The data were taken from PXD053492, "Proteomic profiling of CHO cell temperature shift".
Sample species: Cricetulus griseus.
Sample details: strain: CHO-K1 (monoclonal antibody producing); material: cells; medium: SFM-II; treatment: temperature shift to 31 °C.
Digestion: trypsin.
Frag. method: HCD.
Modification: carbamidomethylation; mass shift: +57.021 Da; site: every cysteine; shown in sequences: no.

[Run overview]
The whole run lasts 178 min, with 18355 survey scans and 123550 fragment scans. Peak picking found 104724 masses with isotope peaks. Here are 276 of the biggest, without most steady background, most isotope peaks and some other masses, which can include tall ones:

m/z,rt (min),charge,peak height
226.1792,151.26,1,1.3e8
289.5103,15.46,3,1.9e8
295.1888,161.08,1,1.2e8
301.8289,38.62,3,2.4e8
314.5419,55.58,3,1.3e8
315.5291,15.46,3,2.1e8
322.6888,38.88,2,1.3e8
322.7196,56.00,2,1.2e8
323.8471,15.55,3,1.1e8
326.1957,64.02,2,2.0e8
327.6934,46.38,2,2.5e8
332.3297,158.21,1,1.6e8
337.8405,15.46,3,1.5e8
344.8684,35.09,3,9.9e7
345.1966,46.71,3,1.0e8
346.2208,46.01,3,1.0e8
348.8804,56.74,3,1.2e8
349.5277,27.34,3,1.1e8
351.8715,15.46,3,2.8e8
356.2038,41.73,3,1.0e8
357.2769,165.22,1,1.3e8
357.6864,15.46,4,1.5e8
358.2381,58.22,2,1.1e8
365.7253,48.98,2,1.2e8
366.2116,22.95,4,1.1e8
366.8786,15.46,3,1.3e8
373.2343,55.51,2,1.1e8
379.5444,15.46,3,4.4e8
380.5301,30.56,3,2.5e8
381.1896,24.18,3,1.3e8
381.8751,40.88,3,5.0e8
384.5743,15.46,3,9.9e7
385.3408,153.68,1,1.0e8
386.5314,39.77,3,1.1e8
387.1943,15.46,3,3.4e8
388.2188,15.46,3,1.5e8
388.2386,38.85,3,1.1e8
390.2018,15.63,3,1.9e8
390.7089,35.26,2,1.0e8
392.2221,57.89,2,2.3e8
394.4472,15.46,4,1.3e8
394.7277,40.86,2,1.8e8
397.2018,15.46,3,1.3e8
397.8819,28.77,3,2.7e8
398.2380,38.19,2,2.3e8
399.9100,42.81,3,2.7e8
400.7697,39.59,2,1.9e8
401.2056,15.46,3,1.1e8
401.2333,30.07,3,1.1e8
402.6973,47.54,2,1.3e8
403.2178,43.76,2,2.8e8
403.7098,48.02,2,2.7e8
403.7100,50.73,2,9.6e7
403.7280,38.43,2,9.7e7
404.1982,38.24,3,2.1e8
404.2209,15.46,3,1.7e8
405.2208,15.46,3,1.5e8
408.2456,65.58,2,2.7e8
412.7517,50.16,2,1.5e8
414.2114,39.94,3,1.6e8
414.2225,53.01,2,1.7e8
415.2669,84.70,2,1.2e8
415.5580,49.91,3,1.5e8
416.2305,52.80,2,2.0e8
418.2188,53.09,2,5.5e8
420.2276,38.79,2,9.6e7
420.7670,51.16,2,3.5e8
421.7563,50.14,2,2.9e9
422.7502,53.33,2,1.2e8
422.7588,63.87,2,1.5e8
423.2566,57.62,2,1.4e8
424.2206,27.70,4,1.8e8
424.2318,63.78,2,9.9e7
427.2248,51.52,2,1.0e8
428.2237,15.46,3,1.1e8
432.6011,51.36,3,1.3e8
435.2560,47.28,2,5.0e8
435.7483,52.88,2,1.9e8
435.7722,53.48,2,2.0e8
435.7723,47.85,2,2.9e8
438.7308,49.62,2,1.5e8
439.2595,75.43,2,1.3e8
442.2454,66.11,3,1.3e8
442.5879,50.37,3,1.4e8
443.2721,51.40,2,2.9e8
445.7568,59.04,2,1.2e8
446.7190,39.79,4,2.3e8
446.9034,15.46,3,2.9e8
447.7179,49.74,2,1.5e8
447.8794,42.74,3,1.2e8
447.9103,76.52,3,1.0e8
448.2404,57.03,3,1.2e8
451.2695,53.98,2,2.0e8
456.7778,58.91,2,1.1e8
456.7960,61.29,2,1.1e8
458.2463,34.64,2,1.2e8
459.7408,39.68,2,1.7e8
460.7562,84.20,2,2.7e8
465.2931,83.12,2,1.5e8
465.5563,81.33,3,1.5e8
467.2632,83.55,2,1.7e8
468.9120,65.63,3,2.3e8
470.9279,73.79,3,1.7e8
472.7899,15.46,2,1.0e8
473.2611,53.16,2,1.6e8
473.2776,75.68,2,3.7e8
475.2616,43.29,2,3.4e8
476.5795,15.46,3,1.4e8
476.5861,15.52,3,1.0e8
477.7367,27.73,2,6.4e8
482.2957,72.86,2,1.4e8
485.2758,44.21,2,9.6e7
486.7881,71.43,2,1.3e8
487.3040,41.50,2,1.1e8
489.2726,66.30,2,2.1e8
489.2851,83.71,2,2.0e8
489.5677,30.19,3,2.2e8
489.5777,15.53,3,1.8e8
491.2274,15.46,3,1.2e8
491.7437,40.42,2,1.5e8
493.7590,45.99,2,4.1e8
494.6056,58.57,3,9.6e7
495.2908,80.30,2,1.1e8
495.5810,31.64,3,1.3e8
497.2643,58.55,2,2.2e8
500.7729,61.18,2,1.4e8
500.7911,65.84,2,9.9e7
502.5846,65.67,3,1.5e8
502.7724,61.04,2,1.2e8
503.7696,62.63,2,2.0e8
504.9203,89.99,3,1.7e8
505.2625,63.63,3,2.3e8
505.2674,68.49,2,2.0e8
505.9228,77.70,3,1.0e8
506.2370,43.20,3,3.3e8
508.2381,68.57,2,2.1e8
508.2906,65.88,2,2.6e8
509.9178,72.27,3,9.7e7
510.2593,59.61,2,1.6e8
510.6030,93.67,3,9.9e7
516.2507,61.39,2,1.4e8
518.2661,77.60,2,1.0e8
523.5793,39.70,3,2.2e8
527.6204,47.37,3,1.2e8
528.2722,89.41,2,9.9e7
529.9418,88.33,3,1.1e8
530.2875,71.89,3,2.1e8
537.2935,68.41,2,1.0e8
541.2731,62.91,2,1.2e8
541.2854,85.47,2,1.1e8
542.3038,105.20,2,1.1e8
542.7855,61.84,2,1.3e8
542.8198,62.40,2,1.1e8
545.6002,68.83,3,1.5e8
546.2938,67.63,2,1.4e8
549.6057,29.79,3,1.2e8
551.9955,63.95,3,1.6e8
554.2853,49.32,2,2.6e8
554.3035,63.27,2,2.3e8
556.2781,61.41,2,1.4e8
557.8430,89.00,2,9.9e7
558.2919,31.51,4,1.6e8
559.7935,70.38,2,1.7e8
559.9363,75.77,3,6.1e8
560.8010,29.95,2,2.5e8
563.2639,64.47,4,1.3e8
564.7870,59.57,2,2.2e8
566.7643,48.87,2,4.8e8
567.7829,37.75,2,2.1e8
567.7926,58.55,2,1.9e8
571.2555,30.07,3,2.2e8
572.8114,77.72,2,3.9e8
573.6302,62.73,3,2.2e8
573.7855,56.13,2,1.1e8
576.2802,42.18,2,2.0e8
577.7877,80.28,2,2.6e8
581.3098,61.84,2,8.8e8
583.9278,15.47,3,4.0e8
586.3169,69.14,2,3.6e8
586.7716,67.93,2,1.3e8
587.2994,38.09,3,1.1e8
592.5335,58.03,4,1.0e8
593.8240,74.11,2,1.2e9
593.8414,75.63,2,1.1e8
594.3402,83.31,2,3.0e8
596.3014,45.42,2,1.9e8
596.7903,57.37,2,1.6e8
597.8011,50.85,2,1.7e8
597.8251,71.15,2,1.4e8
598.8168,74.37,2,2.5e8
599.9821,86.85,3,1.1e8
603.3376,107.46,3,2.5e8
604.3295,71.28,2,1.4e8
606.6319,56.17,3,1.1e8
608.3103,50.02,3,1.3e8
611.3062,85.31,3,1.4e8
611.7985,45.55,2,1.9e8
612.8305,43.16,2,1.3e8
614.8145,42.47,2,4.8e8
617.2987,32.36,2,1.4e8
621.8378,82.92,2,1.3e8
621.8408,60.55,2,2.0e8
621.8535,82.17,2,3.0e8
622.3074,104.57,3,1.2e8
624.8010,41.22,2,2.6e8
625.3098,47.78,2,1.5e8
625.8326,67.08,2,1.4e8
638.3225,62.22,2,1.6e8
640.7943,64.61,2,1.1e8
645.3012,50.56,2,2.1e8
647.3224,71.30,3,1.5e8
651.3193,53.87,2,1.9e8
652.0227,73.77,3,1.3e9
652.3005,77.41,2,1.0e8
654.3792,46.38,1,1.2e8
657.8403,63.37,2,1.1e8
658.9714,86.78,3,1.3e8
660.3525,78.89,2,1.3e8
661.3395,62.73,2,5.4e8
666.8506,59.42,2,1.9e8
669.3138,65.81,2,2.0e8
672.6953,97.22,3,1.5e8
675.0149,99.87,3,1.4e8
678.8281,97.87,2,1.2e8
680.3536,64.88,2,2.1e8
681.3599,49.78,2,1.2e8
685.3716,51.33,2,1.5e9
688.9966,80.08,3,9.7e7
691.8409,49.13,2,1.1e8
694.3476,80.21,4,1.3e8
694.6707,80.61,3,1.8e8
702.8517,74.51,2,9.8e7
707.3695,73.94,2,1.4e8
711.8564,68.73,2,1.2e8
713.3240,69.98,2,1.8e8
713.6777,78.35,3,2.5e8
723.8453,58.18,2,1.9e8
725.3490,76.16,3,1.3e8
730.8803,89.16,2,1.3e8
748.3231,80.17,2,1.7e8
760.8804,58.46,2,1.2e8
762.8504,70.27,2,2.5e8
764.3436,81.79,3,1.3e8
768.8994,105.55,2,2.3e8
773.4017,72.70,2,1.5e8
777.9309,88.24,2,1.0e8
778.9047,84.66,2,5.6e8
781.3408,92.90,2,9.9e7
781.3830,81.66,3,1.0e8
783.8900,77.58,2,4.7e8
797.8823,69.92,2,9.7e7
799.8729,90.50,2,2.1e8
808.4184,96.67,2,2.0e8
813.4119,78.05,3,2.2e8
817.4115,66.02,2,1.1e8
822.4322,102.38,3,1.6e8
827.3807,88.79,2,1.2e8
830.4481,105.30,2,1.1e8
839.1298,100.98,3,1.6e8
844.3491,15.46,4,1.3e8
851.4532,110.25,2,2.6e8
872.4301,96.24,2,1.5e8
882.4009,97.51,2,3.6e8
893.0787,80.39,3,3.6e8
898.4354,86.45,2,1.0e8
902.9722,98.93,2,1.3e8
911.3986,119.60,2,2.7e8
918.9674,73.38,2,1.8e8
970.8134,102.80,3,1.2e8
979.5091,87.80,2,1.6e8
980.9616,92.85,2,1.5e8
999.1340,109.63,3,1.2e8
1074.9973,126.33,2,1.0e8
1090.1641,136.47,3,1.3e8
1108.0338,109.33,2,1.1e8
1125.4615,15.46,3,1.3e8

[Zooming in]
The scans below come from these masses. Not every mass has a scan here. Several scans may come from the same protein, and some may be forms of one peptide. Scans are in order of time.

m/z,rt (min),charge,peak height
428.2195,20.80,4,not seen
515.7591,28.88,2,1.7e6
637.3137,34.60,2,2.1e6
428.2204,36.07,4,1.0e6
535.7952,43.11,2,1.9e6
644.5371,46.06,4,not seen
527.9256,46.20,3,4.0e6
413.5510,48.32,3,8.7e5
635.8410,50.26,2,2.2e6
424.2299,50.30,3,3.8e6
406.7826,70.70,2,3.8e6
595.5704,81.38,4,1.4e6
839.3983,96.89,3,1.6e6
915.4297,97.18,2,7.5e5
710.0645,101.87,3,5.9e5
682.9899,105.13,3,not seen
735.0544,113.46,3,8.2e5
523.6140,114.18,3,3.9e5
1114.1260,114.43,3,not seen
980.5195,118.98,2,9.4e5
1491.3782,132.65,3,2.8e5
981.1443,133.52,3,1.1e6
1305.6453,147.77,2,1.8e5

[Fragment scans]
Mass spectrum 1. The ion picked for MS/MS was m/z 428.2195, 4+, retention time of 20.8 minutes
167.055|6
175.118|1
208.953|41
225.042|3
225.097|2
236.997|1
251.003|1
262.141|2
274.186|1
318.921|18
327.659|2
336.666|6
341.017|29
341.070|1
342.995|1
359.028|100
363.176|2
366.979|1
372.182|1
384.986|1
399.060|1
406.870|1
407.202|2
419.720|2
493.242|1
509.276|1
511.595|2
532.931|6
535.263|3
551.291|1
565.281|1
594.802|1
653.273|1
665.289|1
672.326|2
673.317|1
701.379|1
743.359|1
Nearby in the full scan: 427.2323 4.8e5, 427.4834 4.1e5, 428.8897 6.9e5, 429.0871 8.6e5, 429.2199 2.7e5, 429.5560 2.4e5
Candidate peptides: {"CQGGRLVTRTFCVR": "50%"}
Source protein: Uncharacterized protein (I79_015232, G3HW78), if the peptide is right
Interpreted peaks: 175.118 -> y1+ | 274.186 -> y2+ | 327.659 -> b6-H2O++ | 336.666 -> b6++ | 419.720 -> y6++ | 672.326 -> b6+

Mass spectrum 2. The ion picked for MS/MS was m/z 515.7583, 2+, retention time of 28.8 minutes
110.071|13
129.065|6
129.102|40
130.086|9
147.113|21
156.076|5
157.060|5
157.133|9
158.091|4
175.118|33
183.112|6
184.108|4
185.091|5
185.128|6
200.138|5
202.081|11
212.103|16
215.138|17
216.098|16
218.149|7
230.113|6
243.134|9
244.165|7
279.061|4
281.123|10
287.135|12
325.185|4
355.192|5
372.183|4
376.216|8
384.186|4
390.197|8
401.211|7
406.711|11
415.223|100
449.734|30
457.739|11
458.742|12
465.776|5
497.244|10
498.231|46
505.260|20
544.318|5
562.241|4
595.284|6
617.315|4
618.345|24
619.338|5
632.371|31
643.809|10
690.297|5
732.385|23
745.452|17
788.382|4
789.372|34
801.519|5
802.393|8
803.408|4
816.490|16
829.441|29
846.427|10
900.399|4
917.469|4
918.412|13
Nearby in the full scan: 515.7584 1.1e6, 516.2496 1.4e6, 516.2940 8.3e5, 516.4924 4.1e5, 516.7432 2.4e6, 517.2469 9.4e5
Candidate peptides: {"GGSPNIESAAK": "99%"}
Source protein: Guanine nucleotide-binding protein-like 3 (Gnl3, A0A9J7F2E1)
Interpreted peaks: 129.102 -> y1-H2O+ | 130.086 -> y1-NH3+ | 147.113 -> y1+ | 200.138 -> y2-H2O+ | 202.081 -> b3+ | 212.103 -> int SAA-H2O | 218.149 -> y2+ | 230.113 -> int SAA | 281.123 -> b4-H2O+ | 325.185 -> int PNI | 376.216 -> y4+ | 406.711 -> y8-NH3++ | 415.223 -> y8++ | 449.734 -> y9-H2O++ | 458.742 -> y9++ | 505.260 -> y5+ | 618.345 -> y6+ | 732.385 -> y7+ | 829.441 -> y8+

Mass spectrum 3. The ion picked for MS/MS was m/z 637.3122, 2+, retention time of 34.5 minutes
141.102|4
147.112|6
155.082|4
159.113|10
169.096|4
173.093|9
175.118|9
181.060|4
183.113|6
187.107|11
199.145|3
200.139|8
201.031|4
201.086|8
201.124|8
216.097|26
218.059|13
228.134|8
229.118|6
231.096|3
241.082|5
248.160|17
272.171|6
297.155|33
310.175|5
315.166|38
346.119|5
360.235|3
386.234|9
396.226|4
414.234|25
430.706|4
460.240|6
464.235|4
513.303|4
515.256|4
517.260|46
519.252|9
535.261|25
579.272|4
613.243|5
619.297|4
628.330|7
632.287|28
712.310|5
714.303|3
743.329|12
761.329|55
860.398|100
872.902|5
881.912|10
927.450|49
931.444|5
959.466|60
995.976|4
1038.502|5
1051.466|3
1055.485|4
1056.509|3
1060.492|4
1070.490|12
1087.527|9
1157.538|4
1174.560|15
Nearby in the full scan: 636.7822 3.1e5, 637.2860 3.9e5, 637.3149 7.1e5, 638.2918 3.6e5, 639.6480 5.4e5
Candidate peptides: {"VSQVVEDGPDTK": "99%"}
Source protein: SUMO-activating enzyme subunit 1 (A0A8C2MAB7)
Interpreted peaks: 147.112 -> y1+ | 155.082 -> int GP | 159.113 -> a2+ | 169.096 -> b2-H2O+ | 187.107 -> b2+ | 199.145 -> int VV | 200.139 -> int QV-CO | 201.124 -> int VE-CO | 216.097 -> int SQ | 228.134 -> int QV | 229.118 -> int VE | 248.160 -> y2+ | 297.155 -> b3-H2O+ | 315.166 -> b3+ | 396.226 -> b4-H2O+ | 414.234 -> b4+ | 430.706 -> y8++ | 460.240 -> y4+ | 513.303 -> b5+ | 517.260 -> y5+ | 535.261 -> y10-H2O++ | 579.272 -> y11-NH3++ | 632.287 -> y6+ | 761.329 -> y7+ | 860.398 -> y8+ | 959.466 -> y9+ | 1070.490 -> y10-NH3+ | 1087.527 -> y10+ | 1157.538 -> y11-NH3+ | 1174.560 -> y11+

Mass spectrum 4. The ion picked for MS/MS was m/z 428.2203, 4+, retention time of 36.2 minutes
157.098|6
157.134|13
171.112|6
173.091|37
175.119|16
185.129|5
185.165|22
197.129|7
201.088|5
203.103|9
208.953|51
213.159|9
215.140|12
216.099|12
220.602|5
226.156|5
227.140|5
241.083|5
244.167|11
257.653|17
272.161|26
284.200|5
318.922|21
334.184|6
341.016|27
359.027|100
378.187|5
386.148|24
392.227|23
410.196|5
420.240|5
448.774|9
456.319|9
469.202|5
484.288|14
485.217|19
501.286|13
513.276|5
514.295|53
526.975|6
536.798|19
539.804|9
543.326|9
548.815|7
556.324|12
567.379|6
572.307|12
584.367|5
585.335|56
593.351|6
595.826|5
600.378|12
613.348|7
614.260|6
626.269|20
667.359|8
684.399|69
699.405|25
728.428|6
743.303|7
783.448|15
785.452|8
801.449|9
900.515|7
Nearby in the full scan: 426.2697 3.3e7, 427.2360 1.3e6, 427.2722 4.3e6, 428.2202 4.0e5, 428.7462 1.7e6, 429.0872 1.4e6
Candidate peptides: {"CPQVEEAIVQSGHKK": "99%"}
Source protein: Guanine nucleotide-binding protein-like 3 (Gnl3, A0A9J7F2E1)
Interpreted peaks: 386.148 -> b3+ | 392.227 -> y7++ | 448.774 -> y8++ | 484.288 -> y9++ | 485.217 -> b4+ | 539.804 -> y10-H2O++ | 548.815 -> y10++ | 556.324 -> y5+ | 614.260 -> b5+ | 667.359 -> y6-NH3+ | 743.303 -> b6+ | 783.448 -> y7+
Probable second peptide in the scan: TAVAPIER (2+), giving 173.091 -> b2+ | 175.119 -> y1+ | 272.161 -> b3+ | 514.295 -> y4+ | 585.335 -> y5+ | 684.399 -> y6+

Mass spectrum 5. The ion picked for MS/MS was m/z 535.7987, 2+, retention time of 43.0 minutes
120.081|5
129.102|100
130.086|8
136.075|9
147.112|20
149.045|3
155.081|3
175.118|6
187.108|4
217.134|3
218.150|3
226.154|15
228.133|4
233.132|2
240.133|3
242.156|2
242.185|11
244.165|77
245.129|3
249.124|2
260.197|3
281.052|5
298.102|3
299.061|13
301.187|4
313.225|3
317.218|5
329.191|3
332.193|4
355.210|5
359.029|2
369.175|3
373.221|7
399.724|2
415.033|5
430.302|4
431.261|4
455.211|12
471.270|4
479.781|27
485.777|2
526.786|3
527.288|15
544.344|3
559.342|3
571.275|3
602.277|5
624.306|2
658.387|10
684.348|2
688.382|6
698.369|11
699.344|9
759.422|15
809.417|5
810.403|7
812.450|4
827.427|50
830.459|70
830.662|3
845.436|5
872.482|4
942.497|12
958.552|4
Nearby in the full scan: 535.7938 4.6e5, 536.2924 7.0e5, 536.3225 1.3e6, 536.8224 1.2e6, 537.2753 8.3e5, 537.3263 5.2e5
Candidate peptides: {"KPFPLEDPK": "99%"}
Source protein: Nucleolar complex protein 3 homolog (NOC3L, Q91Y26)
Interpreted peaks: 120.081 -> immonium F | 129.102 -> y1-H2O+ | 130.086 -> y1-NH3+ | 147.112 -> y1+ | 226.154 -> b2+ | 244.165 -> y2+ | 355.210 -> b3-H2O+ | 373.221 -> b3+ | 455.211 -> int PLED | 526.786 -> p-H2O++ | 527.288 -> p-NH3++ | 698.369 -> y6+ | 809.417 -> b7-H2O+ | 810.403 -> b7-NH3+ | 827.427 -> b7+ | 845.436 -> y7+ | 942.497 -> y8+
Probable second peptide in the scan: LKAAEEIGIK (2+), giving 242.185 -> b2+ | 260.197 -> y2+ | 317.218 -> y3+ | 430.302 -> y4+ | 559.342 -> y5+ | 688.382 -> y6+ | 759.422 -> y7+ | 812.450 -> b8+ | 830.459 -> y8+ | 958.552 -> y9+

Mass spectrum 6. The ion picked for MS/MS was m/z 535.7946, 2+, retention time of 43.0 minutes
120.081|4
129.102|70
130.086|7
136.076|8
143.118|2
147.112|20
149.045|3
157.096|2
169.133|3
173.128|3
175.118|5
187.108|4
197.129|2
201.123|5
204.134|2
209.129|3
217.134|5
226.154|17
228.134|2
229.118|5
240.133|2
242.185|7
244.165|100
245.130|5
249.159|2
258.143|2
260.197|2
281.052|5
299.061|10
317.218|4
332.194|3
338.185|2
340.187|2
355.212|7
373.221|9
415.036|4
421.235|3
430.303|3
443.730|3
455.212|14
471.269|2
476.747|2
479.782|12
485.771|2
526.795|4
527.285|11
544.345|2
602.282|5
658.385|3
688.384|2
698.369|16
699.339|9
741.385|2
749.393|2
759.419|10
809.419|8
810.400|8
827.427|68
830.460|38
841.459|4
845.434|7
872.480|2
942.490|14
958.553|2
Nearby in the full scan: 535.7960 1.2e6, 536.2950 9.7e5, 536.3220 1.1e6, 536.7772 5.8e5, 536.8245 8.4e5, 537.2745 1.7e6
The same precursor as scan 5 and at about the same time. Recurring here: scan 5's b2+, b3+, b7+, y1+, y2+, y6+, y7+ and y8+.
Candidate peptides: {"KPFPLEDPK": "99%"}
Source protein: Nucleolar complex protein 3 homolog (NOC3L, Q91Y26)
Interpreted peaks: 120.081 -> immonium F | 129.102 -> y1-H2O+ | 130.086 -> y1-NH3+ | 147.112 -> y1+ | 209.129 -> b2-NH3+ | 226.154 -> b2+ | 244.165 -> y2+ | 340.187 -> int PLE | 355.212 -> b3-H2O+ | 373.221 -> b3+ | 455.212 -> int PLED | 526.795 -> p-H2O++ | 527.285 -> p-NH3++ | 698.369 -> y6+ | 809.419 -> b7-H2O+ | 810.400 -> b7-NH3+ | 827.427 -> b7+ | 845.434 -> y7+ | 942.490 -> y8+
Probable second peptide in the scan: LKAAEEIGIK (2+), giving 242.185 -> b2+ | 260.197 -> y2+ | 317.218 -> y3+ | 430.303 -> y4+ | 688.384 -> y6+ | 759.419 -> y7+ | 830.460 -> y8+ | 958.553 -> y9+

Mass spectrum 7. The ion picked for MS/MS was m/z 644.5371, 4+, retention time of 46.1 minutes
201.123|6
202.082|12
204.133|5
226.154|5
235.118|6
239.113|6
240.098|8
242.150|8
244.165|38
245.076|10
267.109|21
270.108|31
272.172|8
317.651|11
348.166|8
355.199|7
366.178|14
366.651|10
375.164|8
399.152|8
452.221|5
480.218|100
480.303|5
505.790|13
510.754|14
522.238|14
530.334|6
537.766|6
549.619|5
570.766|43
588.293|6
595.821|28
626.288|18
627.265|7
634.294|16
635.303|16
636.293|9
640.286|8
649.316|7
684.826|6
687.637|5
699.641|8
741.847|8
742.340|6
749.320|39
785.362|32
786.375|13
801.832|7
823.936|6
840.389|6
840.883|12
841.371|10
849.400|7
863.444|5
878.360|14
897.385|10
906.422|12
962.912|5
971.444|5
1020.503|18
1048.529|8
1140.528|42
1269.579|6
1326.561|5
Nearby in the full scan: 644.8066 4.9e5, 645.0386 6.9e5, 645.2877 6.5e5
Candidate peptides: {"HEVNPGDEQSNVEPHQEFEEPK": "99%"}
Source protein: Guanine nucleotide-binding protein-like 3 (Gnl3, A0A9J7F2E1)
Interpreted peaks: 202.082 -> int SN | 226.154 -> y2-H2O+ | 235.118 -> int PH | 239.113 -> a2+ | 244.165 -> y2+ | 245.076 -> int DE | 267.109 -> b2+ | 270.108 -> int PGD | 317.651 -> b6++ | 348.166 -> b3-H2O+ | 355.199 -> y3-H2O+ | 366.178 -> b3+ | 366.651 -> b7-NH3++ | 375.164 -> b7++ | 399.152 -> int PGDE | 480.218 -> b4+ | 522.238 -> y8++ | 570.766 -> y9++ | 626.288 -> y10-H2O++ | 634.294 -> b6+ | 640.286 -> p-NH3++++ | 649.316 -> y5+ | 684.826 -> y11++ | 741.847 -> y12++ | 749.320 -> b7+ | 785.362 -> y13++ | 840.389 -> y14-H2O++ | 840.883 -> y14-NH3++ | 849.400 -> y14++ | 878.360 -> b8+ | 906.422 -> y7+ | 962.912 -> y16-NH3++ | 1140.528 -> y9+ | 1269.579 -> y10+

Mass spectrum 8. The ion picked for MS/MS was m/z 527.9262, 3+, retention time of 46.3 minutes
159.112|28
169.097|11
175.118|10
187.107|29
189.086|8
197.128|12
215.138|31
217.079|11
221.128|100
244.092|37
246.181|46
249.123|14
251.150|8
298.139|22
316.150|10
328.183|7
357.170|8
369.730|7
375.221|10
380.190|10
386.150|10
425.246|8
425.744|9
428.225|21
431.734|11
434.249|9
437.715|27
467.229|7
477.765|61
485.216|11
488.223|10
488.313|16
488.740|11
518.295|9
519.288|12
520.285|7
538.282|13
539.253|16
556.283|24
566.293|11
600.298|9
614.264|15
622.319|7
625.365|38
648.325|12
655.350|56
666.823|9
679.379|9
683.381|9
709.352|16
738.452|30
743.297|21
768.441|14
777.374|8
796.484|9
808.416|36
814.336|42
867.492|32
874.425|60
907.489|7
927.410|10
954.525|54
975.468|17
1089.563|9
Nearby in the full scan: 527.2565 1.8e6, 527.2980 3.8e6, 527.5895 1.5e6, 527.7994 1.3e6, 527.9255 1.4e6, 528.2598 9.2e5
Against scan 4, this peptide measures about 128.10 Da lighter. Shared peaks include scan 4's b3+, b4+, b5+ and b6+. Moved by the same mass, divided by the ion's charge: scan 4's y5+ to 428.225 (y4+ here), y7+ to 655.350 (y6+ here), y7++ to 328.183 (y6++ here).
Candidate peptides: {"CPQVEEAIVQSGHK": "99%"}
Source protein: Guanine nucleotide-binding protein-like 3 (Gnl3, A0A9J7F2E1)
Interpreted peaks: 328.183 -> y6++ | 386.150 -> b3+ | 428.225 -> y4+ | 485.216 -> b4+ | 538.282 -> y5-H2O+ | 539.253 -> y5-NH3+ | 556.283 -> y5+ | 614.264 -> b5+ | 655.350 -> y6+ | 743.297 -> b6+ | 768.441 -> y7+ | 814.336 -> b7+ | 927.410 -> b8+
Probable second peptide in the scan: VSELHLEVK (2+), giving 187.107 -> b2+ | 246.181 -> y2+ | 316.150 -> b3+ | 375.221 -> y3+ | 566.293 -> b5+ | 625.365 -> y5+ | 679.379 -> b6+ | 738.452 -> y6+ | 808.416 -> b7+ | 867.492 -> y7+ | 907.489 -> b8+ | 954.525 -> y8+

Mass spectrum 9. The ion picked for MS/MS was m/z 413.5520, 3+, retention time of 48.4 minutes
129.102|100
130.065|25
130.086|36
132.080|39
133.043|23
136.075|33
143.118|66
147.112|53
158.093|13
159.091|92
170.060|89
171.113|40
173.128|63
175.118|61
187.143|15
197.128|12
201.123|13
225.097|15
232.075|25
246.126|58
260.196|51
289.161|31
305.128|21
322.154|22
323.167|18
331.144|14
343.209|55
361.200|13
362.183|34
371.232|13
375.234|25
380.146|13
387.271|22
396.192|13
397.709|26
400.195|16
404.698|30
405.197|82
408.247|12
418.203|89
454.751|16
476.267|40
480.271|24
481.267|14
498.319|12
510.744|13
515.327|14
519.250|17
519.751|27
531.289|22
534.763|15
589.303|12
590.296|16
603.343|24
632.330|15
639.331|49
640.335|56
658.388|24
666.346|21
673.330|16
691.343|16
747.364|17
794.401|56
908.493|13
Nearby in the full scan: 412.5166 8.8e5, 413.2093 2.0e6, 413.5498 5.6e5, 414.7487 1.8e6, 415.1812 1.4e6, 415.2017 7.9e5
Candidate peptides: {"QLHIDTLENR": "99%"}
Source protein: Sorting nexin-16 (Snx16, G3I4E3)
Interpreted peaks: 158.093 -> y1-NH3+ | 175.118 -> y1+ | 289.161 -> y2+ | 361.200 -> b3-H2O+ | 362.183 -> b3-NH3+ | 400.195 -> y3-H2O+ | 418.203 -> y3+ | 531.289 -> y4+ | 589.303 -> b5-H2O+ | 590.296 -> b5-NH3+ | 632.330 -> y5+ | 691.343 -> b6-NH3+ | 747.364 -> y6+
Probable second peptide in the scan: VACIGAWHPAR (3+), giving 171.113 -> b2+ | 331.144 -> b3+ | 343.209 -> y3+ | 666.346 -> y5+ | 794.401 -> y7+

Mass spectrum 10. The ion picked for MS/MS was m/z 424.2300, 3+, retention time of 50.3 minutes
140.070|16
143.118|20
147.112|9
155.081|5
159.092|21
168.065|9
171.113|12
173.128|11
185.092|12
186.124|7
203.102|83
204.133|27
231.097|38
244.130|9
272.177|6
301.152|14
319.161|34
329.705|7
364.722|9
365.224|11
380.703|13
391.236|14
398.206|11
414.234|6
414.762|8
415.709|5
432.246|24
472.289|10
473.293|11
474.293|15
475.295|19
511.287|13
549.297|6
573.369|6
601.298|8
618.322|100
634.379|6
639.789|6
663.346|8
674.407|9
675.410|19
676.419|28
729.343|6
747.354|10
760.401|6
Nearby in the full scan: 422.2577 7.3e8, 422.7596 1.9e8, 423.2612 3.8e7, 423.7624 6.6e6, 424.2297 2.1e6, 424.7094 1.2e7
Candidate peptides: {"KDPGIPNSAPFK": "90%"}
Source protein: Guanine nucleotide-binding protein-like 3 (Gnl3, A0A9J7F2E1)
Interpreted peaks: 147.112 -> y1+ | 244.130 -> b2+ | 380.703 -> y7++ | 391.236 -> y3+ | 398.206 -> b4+ | 511.287 -> b5+ | 549.297 -> y5+ | 663.346 -> y6+ | 760.401 -> y7+

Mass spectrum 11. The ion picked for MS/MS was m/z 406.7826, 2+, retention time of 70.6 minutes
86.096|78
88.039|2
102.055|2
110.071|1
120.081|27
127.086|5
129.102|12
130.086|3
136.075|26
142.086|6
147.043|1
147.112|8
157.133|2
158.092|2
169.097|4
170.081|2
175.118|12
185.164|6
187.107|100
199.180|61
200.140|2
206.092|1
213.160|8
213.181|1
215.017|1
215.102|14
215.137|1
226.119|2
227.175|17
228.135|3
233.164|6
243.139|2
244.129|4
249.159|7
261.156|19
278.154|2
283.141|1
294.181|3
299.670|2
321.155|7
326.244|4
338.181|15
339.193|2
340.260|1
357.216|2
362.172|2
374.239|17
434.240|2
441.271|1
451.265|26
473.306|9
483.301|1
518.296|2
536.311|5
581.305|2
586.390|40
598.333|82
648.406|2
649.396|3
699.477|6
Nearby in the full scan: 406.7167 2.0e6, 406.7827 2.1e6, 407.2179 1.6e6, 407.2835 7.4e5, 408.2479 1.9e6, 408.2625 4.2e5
Candidate peptides: {"LILVLNK": "98%"}
Source protein: Guanine nucleotide-binding protein-like 3 (Gnl3, A0A9J7F2E1)
Interpreted peaks: 86.096 -> immonium L/I | 129.102 -> y1-H2O+ | 130.086 -> y1-NH3+ | 147.112 -> y1+ | 199.180 -> a2+ | 227.175 -> b2+ | 244.129 -> y2-NH3+ | 261.156 -> y2+ | 326.244 -> int ILV | 340.260 -> b3+ | 357.216 -> y3-NH3+ | 374.239 -> y3+ | 473.306 -> y4+ | 586.390 -> y5+ | 699.477 -> y6+

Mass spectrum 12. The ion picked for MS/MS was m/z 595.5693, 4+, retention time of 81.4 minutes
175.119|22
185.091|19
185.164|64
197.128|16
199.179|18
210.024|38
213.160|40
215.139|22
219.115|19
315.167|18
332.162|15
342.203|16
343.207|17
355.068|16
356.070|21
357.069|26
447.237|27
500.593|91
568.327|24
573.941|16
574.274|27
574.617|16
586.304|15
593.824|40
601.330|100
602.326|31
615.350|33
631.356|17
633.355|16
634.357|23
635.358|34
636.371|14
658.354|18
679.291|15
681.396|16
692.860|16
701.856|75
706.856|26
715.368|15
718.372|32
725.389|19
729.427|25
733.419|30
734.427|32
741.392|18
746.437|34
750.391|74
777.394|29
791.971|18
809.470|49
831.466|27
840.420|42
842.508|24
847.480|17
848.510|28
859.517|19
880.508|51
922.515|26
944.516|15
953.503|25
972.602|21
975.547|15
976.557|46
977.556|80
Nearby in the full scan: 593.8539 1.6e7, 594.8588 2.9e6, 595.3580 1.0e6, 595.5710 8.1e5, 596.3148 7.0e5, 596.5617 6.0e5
Candidate peptides: {"FAVHLLAGAPSEGSEALKPELSR": "99%"}
Source protein: Nucleolar complex protein 3 homolog (NOC3L, Q91Y26)
Interpreted peaks: 175.119 -> y1+ | 185.091 -> int PS | 219.115 -> b2+ | 500.593 -> y14+++ | 568.327 -> b5+ | 593.824 -> y11++ | 601.330 -> y5+ | 658.354 -> y12++ | 681.396 -> b6+ | 692.860 -> y13-H2O++ | 701.856 -> y13++ | 729.427 -> y6+ | 734.427 -> b7-H2O+ | 741.392 -> y14-H2O++ | 750.391 -> y14++ | 777.394 -> y15-NH3++ | 809.470 -> b8+ | 842.508 -> y7+ | 880.508 -> b9+ | 977.556 -> b10+

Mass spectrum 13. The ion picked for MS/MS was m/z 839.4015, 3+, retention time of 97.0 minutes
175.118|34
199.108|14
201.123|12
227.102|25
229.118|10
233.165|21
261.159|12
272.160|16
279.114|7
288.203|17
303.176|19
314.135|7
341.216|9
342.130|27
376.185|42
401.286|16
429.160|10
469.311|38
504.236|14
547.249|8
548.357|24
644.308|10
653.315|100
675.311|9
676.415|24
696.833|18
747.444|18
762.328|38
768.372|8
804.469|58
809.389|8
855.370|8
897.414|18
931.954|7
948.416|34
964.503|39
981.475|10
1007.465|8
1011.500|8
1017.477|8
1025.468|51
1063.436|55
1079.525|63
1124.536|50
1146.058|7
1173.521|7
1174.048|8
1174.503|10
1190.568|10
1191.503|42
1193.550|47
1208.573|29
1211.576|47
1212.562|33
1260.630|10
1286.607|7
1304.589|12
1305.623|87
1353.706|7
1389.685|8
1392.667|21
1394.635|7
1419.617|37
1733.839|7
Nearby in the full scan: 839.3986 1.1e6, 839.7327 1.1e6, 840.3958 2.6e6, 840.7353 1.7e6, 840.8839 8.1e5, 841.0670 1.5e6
Candidate peptides: {"GLTMLDHEQVSPEDCGAQFLIR": "99%"}
Source protein: SUMO-activating enzyme subunit 1 (A0A8C2MAB7)
Interpreted peaks: 175.118 -> y1+ | 199.108 -> int PE-CO | 201.123 -> int LD-CO | 227.102 -> int PE | 229.118 -> int LD | 272.160 -> b3+ | 288.203 -> y2+ | 314.135 -> int SPE | 342.130 -> int PED | 401.286 -> y3+ | 429.160 -> int SPED | 504.236 -> b9-H2O++ | 548.357 -> y4+ | 644.308 -> y11-H2O++ | 653.315 -> y11++ | 676.415 -> y5+ | 696.833 -> y12++ | 747.444 -> y6+ | 768.372 -> b7+ | 804.469 -> y7+ | 897.414 -> b8+ | 964.503 -> y8+ | 1007.465 -> b9-H2O+ | 1025.468 -> b9+ | 1079.525 -> y9+ | 1124.536 -> b10+ | 1190.568 -> y10-H2O+ | 1193.550 -> b11-H2O+ | 1208.573 -> y10+ | 1211.576 -> b11+ | 1305.623 -> y11+ | 1392.667 -> y12+
Probable second peptide in the scan: IFDLQDWSQEDQR (2+), giving 261.159 -> b2+ | 303.176 -> y2+ | 376.185 -> b3+ | 547.249 -> y4+ | 948.416 -> y7+ | 1063.436 -> y8+ | 1191.503 -> y9+ | 1304.589 -> y10+ | 1419.617 -> y11+

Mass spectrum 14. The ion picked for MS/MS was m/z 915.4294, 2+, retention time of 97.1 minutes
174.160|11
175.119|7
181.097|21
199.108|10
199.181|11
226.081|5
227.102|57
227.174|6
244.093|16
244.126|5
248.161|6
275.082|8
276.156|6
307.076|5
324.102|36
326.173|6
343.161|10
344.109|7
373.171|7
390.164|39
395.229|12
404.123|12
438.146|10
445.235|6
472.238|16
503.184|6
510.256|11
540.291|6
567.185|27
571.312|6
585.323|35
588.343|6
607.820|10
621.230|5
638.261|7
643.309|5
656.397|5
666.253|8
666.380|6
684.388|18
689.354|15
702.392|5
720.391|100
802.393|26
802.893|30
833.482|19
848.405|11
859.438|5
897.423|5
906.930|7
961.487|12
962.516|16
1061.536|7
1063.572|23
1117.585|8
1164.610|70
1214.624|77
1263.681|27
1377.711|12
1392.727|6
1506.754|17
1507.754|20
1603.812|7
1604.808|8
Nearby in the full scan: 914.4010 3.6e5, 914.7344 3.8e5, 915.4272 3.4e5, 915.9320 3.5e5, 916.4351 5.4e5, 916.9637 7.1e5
Candidate peptides: {"YCNEVTTEIPLDFTK": "99%"}
Source protein: Nucleolar complex protein 3 homolog (NOC3L, Q91Y26)
Interpreted peaks: 248.161 -> y2+ | 324.102 -> b2+ | 326.173 -> int PLD | 343.161 -> int NEV | 395.229 -> y3+ | 404.123 -> int CNE | 438.146 -> b3+ | 510.256 -> y4+ | 567.185 -> b4+ | 638.261 -> a5+ | 666.253 -> b5+ | 702.392 -> y6-H2O+ | 720.391 -> y6+ | 833.482 -> y7+ | 906.930 -> p-NH3++ | 962.516 -> y8+ | 1063.572 -> y9+ | 1164.610 -> y10+ | 1263.681 -> y11+ | 1392.727 -> y12+ | 1506.754 -> y13+ | 1507.754 -> y13+ isotope

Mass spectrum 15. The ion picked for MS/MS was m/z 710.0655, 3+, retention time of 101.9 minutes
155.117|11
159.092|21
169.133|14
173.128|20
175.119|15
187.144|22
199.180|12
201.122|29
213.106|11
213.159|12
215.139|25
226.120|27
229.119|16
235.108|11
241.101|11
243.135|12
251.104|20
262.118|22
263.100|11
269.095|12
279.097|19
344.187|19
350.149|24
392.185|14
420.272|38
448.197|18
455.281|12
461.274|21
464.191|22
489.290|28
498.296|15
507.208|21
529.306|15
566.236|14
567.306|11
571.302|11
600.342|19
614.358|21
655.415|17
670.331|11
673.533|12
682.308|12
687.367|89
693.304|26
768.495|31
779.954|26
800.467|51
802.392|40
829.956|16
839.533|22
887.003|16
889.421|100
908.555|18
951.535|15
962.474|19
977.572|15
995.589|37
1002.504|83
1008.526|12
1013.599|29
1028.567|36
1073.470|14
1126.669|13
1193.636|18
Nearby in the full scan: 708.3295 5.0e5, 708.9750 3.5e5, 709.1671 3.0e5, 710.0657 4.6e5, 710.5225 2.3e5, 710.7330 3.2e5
Candidate peptides: {"KIQIATLASSILSDPESNIK": "90%"}
Source protein: Nucleolar complex protein 3 homolog (NOC3L, Q91Y26)
Interpreted peaks: 173.128 -> int SI-CO | 187.144 -> int TL-CO | 201.122 -> int SI | 215.139 -> int TL | 344.187 -> y6++ | 420.272 -> b8++ | 455.281 -> b9-NH3++ | 461.274 -> y4+ | 498.296 -> b10-H2O++ | 655.415 -> b6+ | 670.331 -> y6-NH3+ | 687.367 -> y6+ | 768.495 -> b7+ | 802.392 -> y7+ | 839.533 -> b8+ | 889.421 -> y8+ | 908.555 -> b9-H2O+ | 995.589 -> b10-H2O+ | 1002.504 -> y9+ | 1013.599 -> b10+ | 1126.669 -> b11+

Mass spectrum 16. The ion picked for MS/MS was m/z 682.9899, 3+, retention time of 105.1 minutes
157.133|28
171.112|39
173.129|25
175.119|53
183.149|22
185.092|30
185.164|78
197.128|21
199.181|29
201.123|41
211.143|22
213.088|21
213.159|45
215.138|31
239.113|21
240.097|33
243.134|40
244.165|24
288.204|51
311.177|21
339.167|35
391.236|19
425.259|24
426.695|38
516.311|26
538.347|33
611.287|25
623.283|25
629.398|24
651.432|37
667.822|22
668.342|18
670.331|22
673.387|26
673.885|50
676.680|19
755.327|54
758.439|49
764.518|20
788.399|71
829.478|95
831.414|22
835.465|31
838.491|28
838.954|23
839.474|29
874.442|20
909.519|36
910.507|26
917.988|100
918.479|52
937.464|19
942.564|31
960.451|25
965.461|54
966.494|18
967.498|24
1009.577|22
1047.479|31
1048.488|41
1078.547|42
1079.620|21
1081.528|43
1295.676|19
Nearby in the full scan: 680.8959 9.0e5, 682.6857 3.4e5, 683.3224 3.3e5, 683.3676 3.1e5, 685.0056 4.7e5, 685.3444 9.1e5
Candidate peptides: {"DPSSDSYSEDAELLLHIR": "99%"}
Source protein: SUMO-activating enzyme subunit 1 (A0A8C2MAB7)
Interpreted peaks: 175.119 -> y1+ | 185.092 -> a2+ | 213.088 -> b2+ | 288.204 -> y2+ | 425.259 -> y3+ | 538.347 -> y4+ | 651.432 -> y5+ | 764.518 -> y6+ | 874.442 -> y15++ | 1079.620 -> y9+ | 1295.676 -> y11+

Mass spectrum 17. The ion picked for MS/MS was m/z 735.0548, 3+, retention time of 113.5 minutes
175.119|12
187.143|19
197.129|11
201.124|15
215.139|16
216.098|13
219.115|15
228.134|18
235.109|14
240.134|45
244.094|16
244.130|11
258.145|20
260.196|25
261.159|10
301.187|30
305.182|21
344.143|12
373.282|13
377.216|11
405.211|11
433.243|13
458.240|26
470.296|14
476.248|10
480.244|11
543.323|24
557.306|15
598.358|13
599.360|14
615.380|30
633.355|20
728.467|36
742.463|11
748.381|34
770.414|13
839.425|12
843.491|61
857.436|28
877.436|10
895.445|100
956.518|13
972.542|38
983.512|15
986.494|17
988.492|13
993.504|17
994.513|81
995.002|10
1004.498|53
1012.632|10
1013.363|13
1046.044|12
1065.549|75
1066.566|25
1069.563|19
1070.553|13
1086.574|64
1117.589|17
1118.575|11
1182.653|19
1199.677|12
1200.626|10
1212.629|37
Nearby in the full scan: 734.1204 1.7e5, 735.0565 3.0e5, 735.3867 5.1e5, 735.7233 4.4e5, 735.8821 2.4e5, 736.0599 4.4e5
Candidate peptides: {"DKLLQGDSFLNEDLNQLIK": "99%"}
Source protein: Nucleolar complex protein 3 homolog (NOC3L, Q91Y26)
Interpreted peaks: 187.143 -> y3++ | 244.130 -> b2+ | 260.196 -> y2+ | 373.282 -> y3+ | 470.296 -> b4+ | 598.358 -> b5+ | 615.380 -> y5+ | 728.467 -> y6+ | 770.414 -> b7+ | 839.425 -> b8-H2O+ | 843.491 -> y7+ | 857.436 -> b8+ | 972.542 -> y8+ | 986.494 -> b9-H2O+ | 1004.498 -> b9+ | 1069.563 -> y9-NH3+ | 1086.574 -> y9+ | 1117.589 -> b10+ | 1182.653 -> y10-NH3+ | 1199.677 -> y10+

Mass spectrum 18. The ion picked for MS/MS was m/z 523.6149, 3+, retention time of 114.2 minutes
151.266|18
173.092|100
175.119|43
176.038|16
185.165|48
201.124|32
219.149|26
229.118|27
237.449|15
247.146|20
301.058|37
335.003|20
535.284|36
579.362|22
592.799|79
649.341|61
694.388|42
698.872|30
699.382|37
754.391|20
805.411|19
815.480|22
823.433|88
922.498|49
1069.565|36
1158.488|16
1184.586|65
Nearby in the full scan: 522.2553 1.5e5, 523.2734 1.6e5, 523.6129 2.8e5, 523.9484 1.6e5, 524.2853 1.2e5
Candidate peptides: {"TAVLDFVEDYLKR": "99%"}
Source protein: Syntaxin-18 (Stx18, A0A9J7KDZ5)
Interpreted peaks: 173.092 -> b2+ | 175.119 -> y1+ | 201.124 -> int LD-CO | 219.149 -> int FV-CO | 229.118 -> int LD | 247.146 -> int FV | 535.284 -> y8++ | 579.362 -> y4+ | 592.799 -> y9++ | 649.341 -> y10++ | 694.388 -> y5+ | 698.872 -> y11++ | 805.411 -> y6-H2O+ | 823.433 -> y6+ | 922.498 -> y7+ | 1069.565 -> y8+ | 1184.586 -> y9+

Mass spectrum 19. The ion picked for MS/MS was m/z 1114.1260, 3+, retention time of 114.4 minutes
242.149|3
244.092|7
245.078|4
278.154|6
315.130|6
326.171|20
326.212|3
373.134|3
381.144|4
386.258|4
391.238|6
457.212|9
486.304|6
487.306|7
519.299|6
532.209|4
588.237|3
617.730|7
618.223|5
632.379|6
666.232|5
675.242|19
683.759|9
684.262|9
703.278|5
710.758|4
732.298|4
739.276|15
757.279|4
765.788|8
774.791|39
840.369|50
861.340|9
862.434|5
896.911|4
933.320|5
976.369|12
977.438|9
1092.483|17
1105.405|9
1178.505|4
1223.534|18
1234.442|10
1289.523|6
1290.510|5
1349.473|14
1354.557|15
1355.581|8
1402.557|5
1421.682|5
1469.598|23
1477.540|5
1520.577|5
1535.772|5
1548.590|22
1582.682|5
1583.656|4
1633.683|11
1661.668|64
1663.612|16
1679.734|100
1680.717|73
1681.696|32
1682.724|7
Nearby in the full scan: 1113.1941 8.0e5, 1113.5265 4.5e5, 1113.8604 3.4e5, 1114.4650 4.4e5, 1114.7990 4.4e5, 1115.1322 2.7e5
Candidate peptides: {"GMEREEEDEEDQALPLDMMDDDDLQLMK": "99%"}
Source protein: Nucleolar complex protein 3 homolog (NOC3L, Q91Y26)
Interpreted peaks: 242.149 -> int LQ | 244.092 -> int DQ | 245.078 -> int ED | 278.154 -> y2+ | 315.130 -> int DQA | 326.171 -> int PLD | 373.134 -> int EDQ | 391.238 -> y3+ | 457.212 -> int PLDM | 519.299 -> y4+ | 617.730 -> b10++ | 632.379 -> y5+ | 666.232 -> b11-H2O++ | 675.242 -> b11++ | 703.278 -> int PLDMMD | 732.298 -> b6+ | 739.276 -> b12++ | 765.788 -> b13-H2O++ | 774.791 -> b13++ | 840.369 -> y14++ | 861.340 -> b7+ | 862.434 -> y7+ | 896.911 -> y15++ | 976.369 -> b8+ | 1092.483 -> y9+ | 1105.405 -> b9+ | 1223.534 -> y10+ | 1234.442 -> b10+ | 1349.473 -> b11+ | 1354.557 -> y11+ | 1402.557 -> b24-H2O++ | 1469.598 -> y12+ | 1477.540 -> b12+ | 1520.577 -> a13+ | 1548.590 -> b13+ | 1582.682 -> y13+ | 1633.683 -> y27-NH3++ | 1661.668 -> b14+ | 1679.734 -> y14+

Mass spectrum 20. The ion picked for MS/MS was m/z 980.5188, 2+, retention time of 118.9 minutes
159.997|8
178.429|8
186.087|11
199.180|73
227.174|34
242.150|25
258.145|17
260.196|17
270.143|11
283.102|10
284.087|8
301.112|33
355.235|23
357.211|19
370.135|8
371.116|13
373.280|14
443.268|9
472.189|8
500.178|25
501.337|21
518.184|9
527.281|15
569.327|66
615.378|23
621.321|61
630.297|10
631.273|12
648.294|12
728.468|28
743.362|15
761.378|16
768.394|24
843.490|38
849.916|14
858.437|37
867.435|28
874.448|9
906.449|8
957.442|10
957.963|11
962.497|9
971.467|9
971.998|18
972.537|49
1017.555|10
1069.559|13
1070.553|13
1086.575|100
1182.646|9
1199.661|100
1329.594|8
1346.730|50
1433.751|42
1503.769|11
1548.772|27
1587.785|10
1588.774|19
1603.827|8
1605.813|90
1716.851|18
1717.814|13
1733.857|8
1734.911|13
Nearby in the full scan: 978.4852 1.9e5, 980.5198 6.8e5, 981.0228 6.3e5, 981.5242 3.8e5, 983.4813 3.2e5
Against scan 17, this peptide measures about 243.12 Da lighter. The peaks in common include that scan's y2+, y3+, y5+, y6+, y7+, y8+, y9+ and y10+. Shifted by that mass: that scan's b4+ to 227.174 (b2+ here), b5+ to 355.235 (b3+ here), b9+ to 761.378 (b7+ here).
Candidate peptides: {"LLQGDSFLNEDLNQLIK": "99%"}
Source protein: Nucleolar complex protein 3 homolog (NOC3L, Q91Y26)
Interpreted peaks: 186.087 -> int QG | 199.180 -> a2+ | 227.174 -> b2+ | 242.150 -> int LQ | 260.196 -> y2+ | 301.112 -> int QGD | 355.235 -> b3+ | 373.280 -> y3+ | 501.337 -> y4+ | 527.281 -> b5+ | 615.378 -> y5+ | 728.468 -> y6+ | 743.362 -> b7-H2O+ | 761.378 -> b7+ | 843.490 -> y7+ | 858.437 -> y15-H2O++ | 867.435 -> y15++ | 971.467 -> b9-NH3+ | 971.998 -> p-NH3++ | 972.537 -> y8+ | 1069.559 -> y9-NH3+ | 1070.553 -> y9-NH3+ isotope | 1086.575 -> y9+ | 1182.646 -> y10-NH3+ | 1199.661 -> y10+ | 1346.730 -> y11+ | 1433.751 -> y12+ | 1548.772 -> y13+ | 1587.785 -> b14+ | 1588.774 -> y14-NH3+ | 1605.813 -> y14+ | 1716.851 -> y15-NH3+ | 1733.857 -> y15+

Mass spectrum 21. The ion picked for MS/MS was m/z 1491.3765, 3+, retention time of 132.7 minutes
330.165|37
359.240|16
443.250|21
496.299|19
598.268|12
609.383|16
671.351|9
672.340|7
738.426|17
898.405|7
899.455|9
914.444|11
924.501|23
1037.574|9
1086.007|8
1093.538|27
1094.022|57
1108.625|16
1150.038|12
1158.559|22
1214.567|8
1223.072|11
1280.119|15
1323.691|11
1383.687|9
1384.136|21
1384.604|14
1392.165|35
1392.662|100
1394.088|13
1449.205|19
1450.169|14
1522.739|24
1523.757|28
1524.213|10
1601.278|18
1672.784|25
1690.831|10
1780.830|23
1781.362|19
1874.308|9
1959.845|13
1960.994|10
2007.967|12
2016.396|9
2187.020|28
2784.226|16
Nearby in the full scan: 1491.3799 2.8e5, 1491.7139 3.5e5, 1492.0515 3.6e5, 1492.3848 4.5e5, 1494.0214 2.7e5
Candidate peptides: {"TDLLLDNESQGSGVFLPELEEPEYCNAQNTALWELHALR": "90%"}
Source protein: Nucleolar complex protein 3 homolog (NOC3L, Q91Y26)
Interpreted peaks: 330.165 -> b3+ | 359.240 -> y3+ | 443.250 -> b4+ | 496.299 -> y4+ | 598.268 -> int PELEE | 609.383 -> y5+ | 671.351 -> b6+ | 738.426 -> y6+ | 914.444 -> b8+ | 924.501 -> y7+ | 1037.574 -> y8+ | 1093.538 -> y18++ | 1108.625 -> y9+ | 1392.165 -> y23++ | 1392.662 -> y23++ isotope | 1672.784 -> b16-NH3+

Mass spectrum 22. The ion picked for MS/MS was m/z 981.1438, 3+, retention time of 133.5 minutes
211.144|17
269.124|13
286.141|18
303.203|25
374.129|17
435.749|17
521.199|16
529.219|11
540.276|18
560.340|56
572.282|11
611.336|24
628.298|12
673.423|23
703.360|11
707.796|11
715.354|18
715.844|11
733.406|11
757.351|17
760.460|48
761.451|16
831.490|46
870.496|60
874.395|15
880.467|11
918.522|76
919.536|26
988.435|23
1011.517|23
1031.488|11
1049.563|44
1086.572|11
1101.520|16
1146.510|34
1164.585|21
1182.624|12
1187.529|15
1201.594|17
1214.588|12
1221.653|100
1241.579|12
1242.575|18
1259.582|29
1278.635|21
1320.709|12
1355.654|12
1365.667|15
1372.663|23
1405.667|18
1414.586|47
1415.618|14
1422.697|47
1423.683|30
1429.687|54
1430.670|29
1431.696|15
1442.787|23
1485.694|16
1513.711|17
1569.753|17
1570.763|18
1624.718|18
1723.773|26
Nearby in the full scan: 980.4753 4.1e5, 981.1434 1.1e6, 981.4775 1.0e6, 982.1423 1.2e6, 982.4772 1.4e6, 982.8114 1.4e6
Candidate peptides: {"ASPGNLSQFEDILFGSNDMSASIGTVGVK": "99%"}
Source protein: DNA mismatch repair protein (Msh2, A0A8C2QPM9)
Interpreted peaks: 269.124 -> int PGN | 303.203 -> y3+ | 374.129 -> int GSND | 540.276 -> b6+ | 560.340 -> y6+ | 673.423 -> y7+ | 760.460 -> y8+ | 831.490 -> y9+ | 918.522 -> y10+ | 1031.488 -> b10+ | 1049.563 -> y11+ | 1146.510 -> b11+ | 1164.585 -> y12+ | 1201.594 -> y23++ | 1241.579 -> b12-H2O+ | 1242.575 -> b12-NH3+ | 1259.582 -> b12+ | 1278.635 -> y13+ | 1355.654 -> b13-NH3+ | 1365.667 -> y14+ | 1372.663 -> b13+ | 1405.667 -> y15-NH3+ | 1422.697 -> y15+ | 1569.753 -> y16+ | 1570.763 -> y16+ isotope

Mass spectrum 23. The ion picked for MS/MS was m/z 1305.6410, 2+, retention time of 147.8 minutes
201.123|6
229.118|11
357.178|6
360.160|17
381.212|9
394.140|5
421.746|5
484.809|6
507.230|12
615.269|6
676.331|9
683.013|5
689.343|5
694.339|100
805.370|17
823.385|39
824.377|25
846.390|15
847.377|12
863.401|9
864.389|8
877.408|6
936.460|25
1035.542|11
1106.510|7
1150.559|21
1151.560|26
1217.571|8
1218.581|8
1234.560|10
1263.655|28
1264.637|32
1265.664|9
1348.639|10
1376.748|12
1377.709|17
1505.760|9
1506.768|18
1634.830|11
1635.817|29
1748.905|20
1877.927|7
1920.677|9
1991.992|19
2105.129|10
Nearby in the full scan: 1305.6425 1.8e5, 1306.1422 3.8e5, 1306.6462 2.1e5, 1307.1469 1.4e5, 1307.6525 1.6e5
Candidate peptides: {"EVMFLNELEEILDVIEPSEFSK": "99%"}
Source protein: Serine/threonine-protein phosphatase 2A 56 kDa regulatory subunit (Ppp2r5d, A0A8C2LXC9)
Interpreted peaks: 201.123 -> a2+ | 229.118 -> b2+ | 357.178 -> int LNE | 360.160 -> b3+ | 381.212 -> y3+ | 507.230 -> b4+ | 676.331 -> y6-H2O+ | 694.339 -> y6+ | 805.370 -> y7-H2O+ | 823.385 -> y7+ | 863.401 -> b7+ | 936.460 -> y8+ | 1035.542 -> y9+ | 1150.559 -> y10+ | 1151.560 -> y10+ isotope | 1234.560 -> b10+ | 1263.655 -> y11+ | 1376.748 -> y12+ | 1505.760 -> y13+ | 1634.830 -> y14+

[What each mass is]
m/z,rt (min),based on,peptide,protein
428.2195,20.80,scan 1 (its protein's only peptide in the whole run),CQGGRLVTRTFCVR (uncertain),"Uncharacterized protein (G3HW78), if the peptide is right (rests on one peptide)"
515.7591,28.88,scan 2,GGSPNIESAAK,Gnl3
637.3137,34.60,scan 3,VSQVVEDGPDTK,SUMO-activating enzyme subunit 1 (A0A8C2MAB7)
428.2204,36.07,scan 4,CPQVEEAIVQSGHKK,Gnl3
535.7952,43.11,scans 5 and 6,KPFPLEDPK,NOC3L
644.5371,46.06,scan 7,HEVNPGDEQSNVEPHQEFEEPK,Gnl3
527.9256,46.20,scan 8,CPQVEEAIVQSGHK,Gnl3
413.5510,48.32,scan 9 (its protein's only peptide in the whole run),QLHIDTLENR,Snx16 (rests on one peptide)
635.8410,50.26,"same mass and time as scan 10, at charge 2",KDPGIPNSAPFK,Gnl3
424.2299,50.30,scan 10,KDPGIPNSAPFK,Gnl3
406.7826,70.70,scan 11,LILVLNK,Gnl3
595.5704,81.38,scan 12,FAVHLLAGAPSEGSEALKPELSR,NOC3L
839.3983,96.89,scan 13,GLTMLDHEQVSPEDCGAQFLIR,SUMO-activating enzyme subunit 1 (A0A8C2MAB7)
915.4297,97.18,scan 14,YCNEVTTEIPLDFTK,NOC3L
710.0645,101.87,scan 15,KIQIATLASSILSDPESNIK,NOC3L
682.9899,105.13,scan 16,DPSSDSYSEDAELLLHIR,SUMO-activating enzyme subunit 1 (A0A8C2MAB7)
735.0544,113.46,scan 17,DKLLQGDSFLNEDLNQLIK,NOC3L
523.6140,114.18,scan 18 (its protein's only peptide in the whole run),TAVLDFVEDYLKR,Stx18 (rests on one peptide)
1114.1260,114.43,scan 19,GMEREEEDEEDQALPLDMMDDDDLQLMK,NOC3L
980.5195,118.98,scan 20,LLQGDSFLNEDLNQLIK,NOC3L
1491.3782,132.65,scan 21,TDLLLDNESQGSGVFLPELEEPEYCNAQNTALWELHALR,NOC3L
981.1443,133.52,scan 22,ASPGNLSQFEDILFGSNDMSASIGTVGVK,Msh2
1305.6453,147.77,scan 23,EVMFLNELEEILDVIEPSEFSK,Ppp2r5d

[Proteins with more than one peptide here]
- Scans 2, 4, 7, 8, 10 and 11: 6 peptides of Guanine nucleotide-binding protein-like 3 (Gnl3, A0A9J7F2E1). These scans cover residues 46-57, 92-113, 156-177 and 379-389 of its 541 residues.
- Scans 3, 13 and 16: 3 peptides of SUMO-activating enzyme subunit 1 (A0A8C2MAB7). These scans cover residues 68-89, 190-201 and 262-279 of its 352 residues.
- Scans 5, 6, 12, 14, 15, 17, 19, 20 and 21: 8 peptides of Nucleolar complex protein 3 homolog (NOC3L, Q91Y26). These scans cover residues 60-68, 75-102, 215-234, 659-697, 707-729, 759-777 and 779-793 of its 800 residues.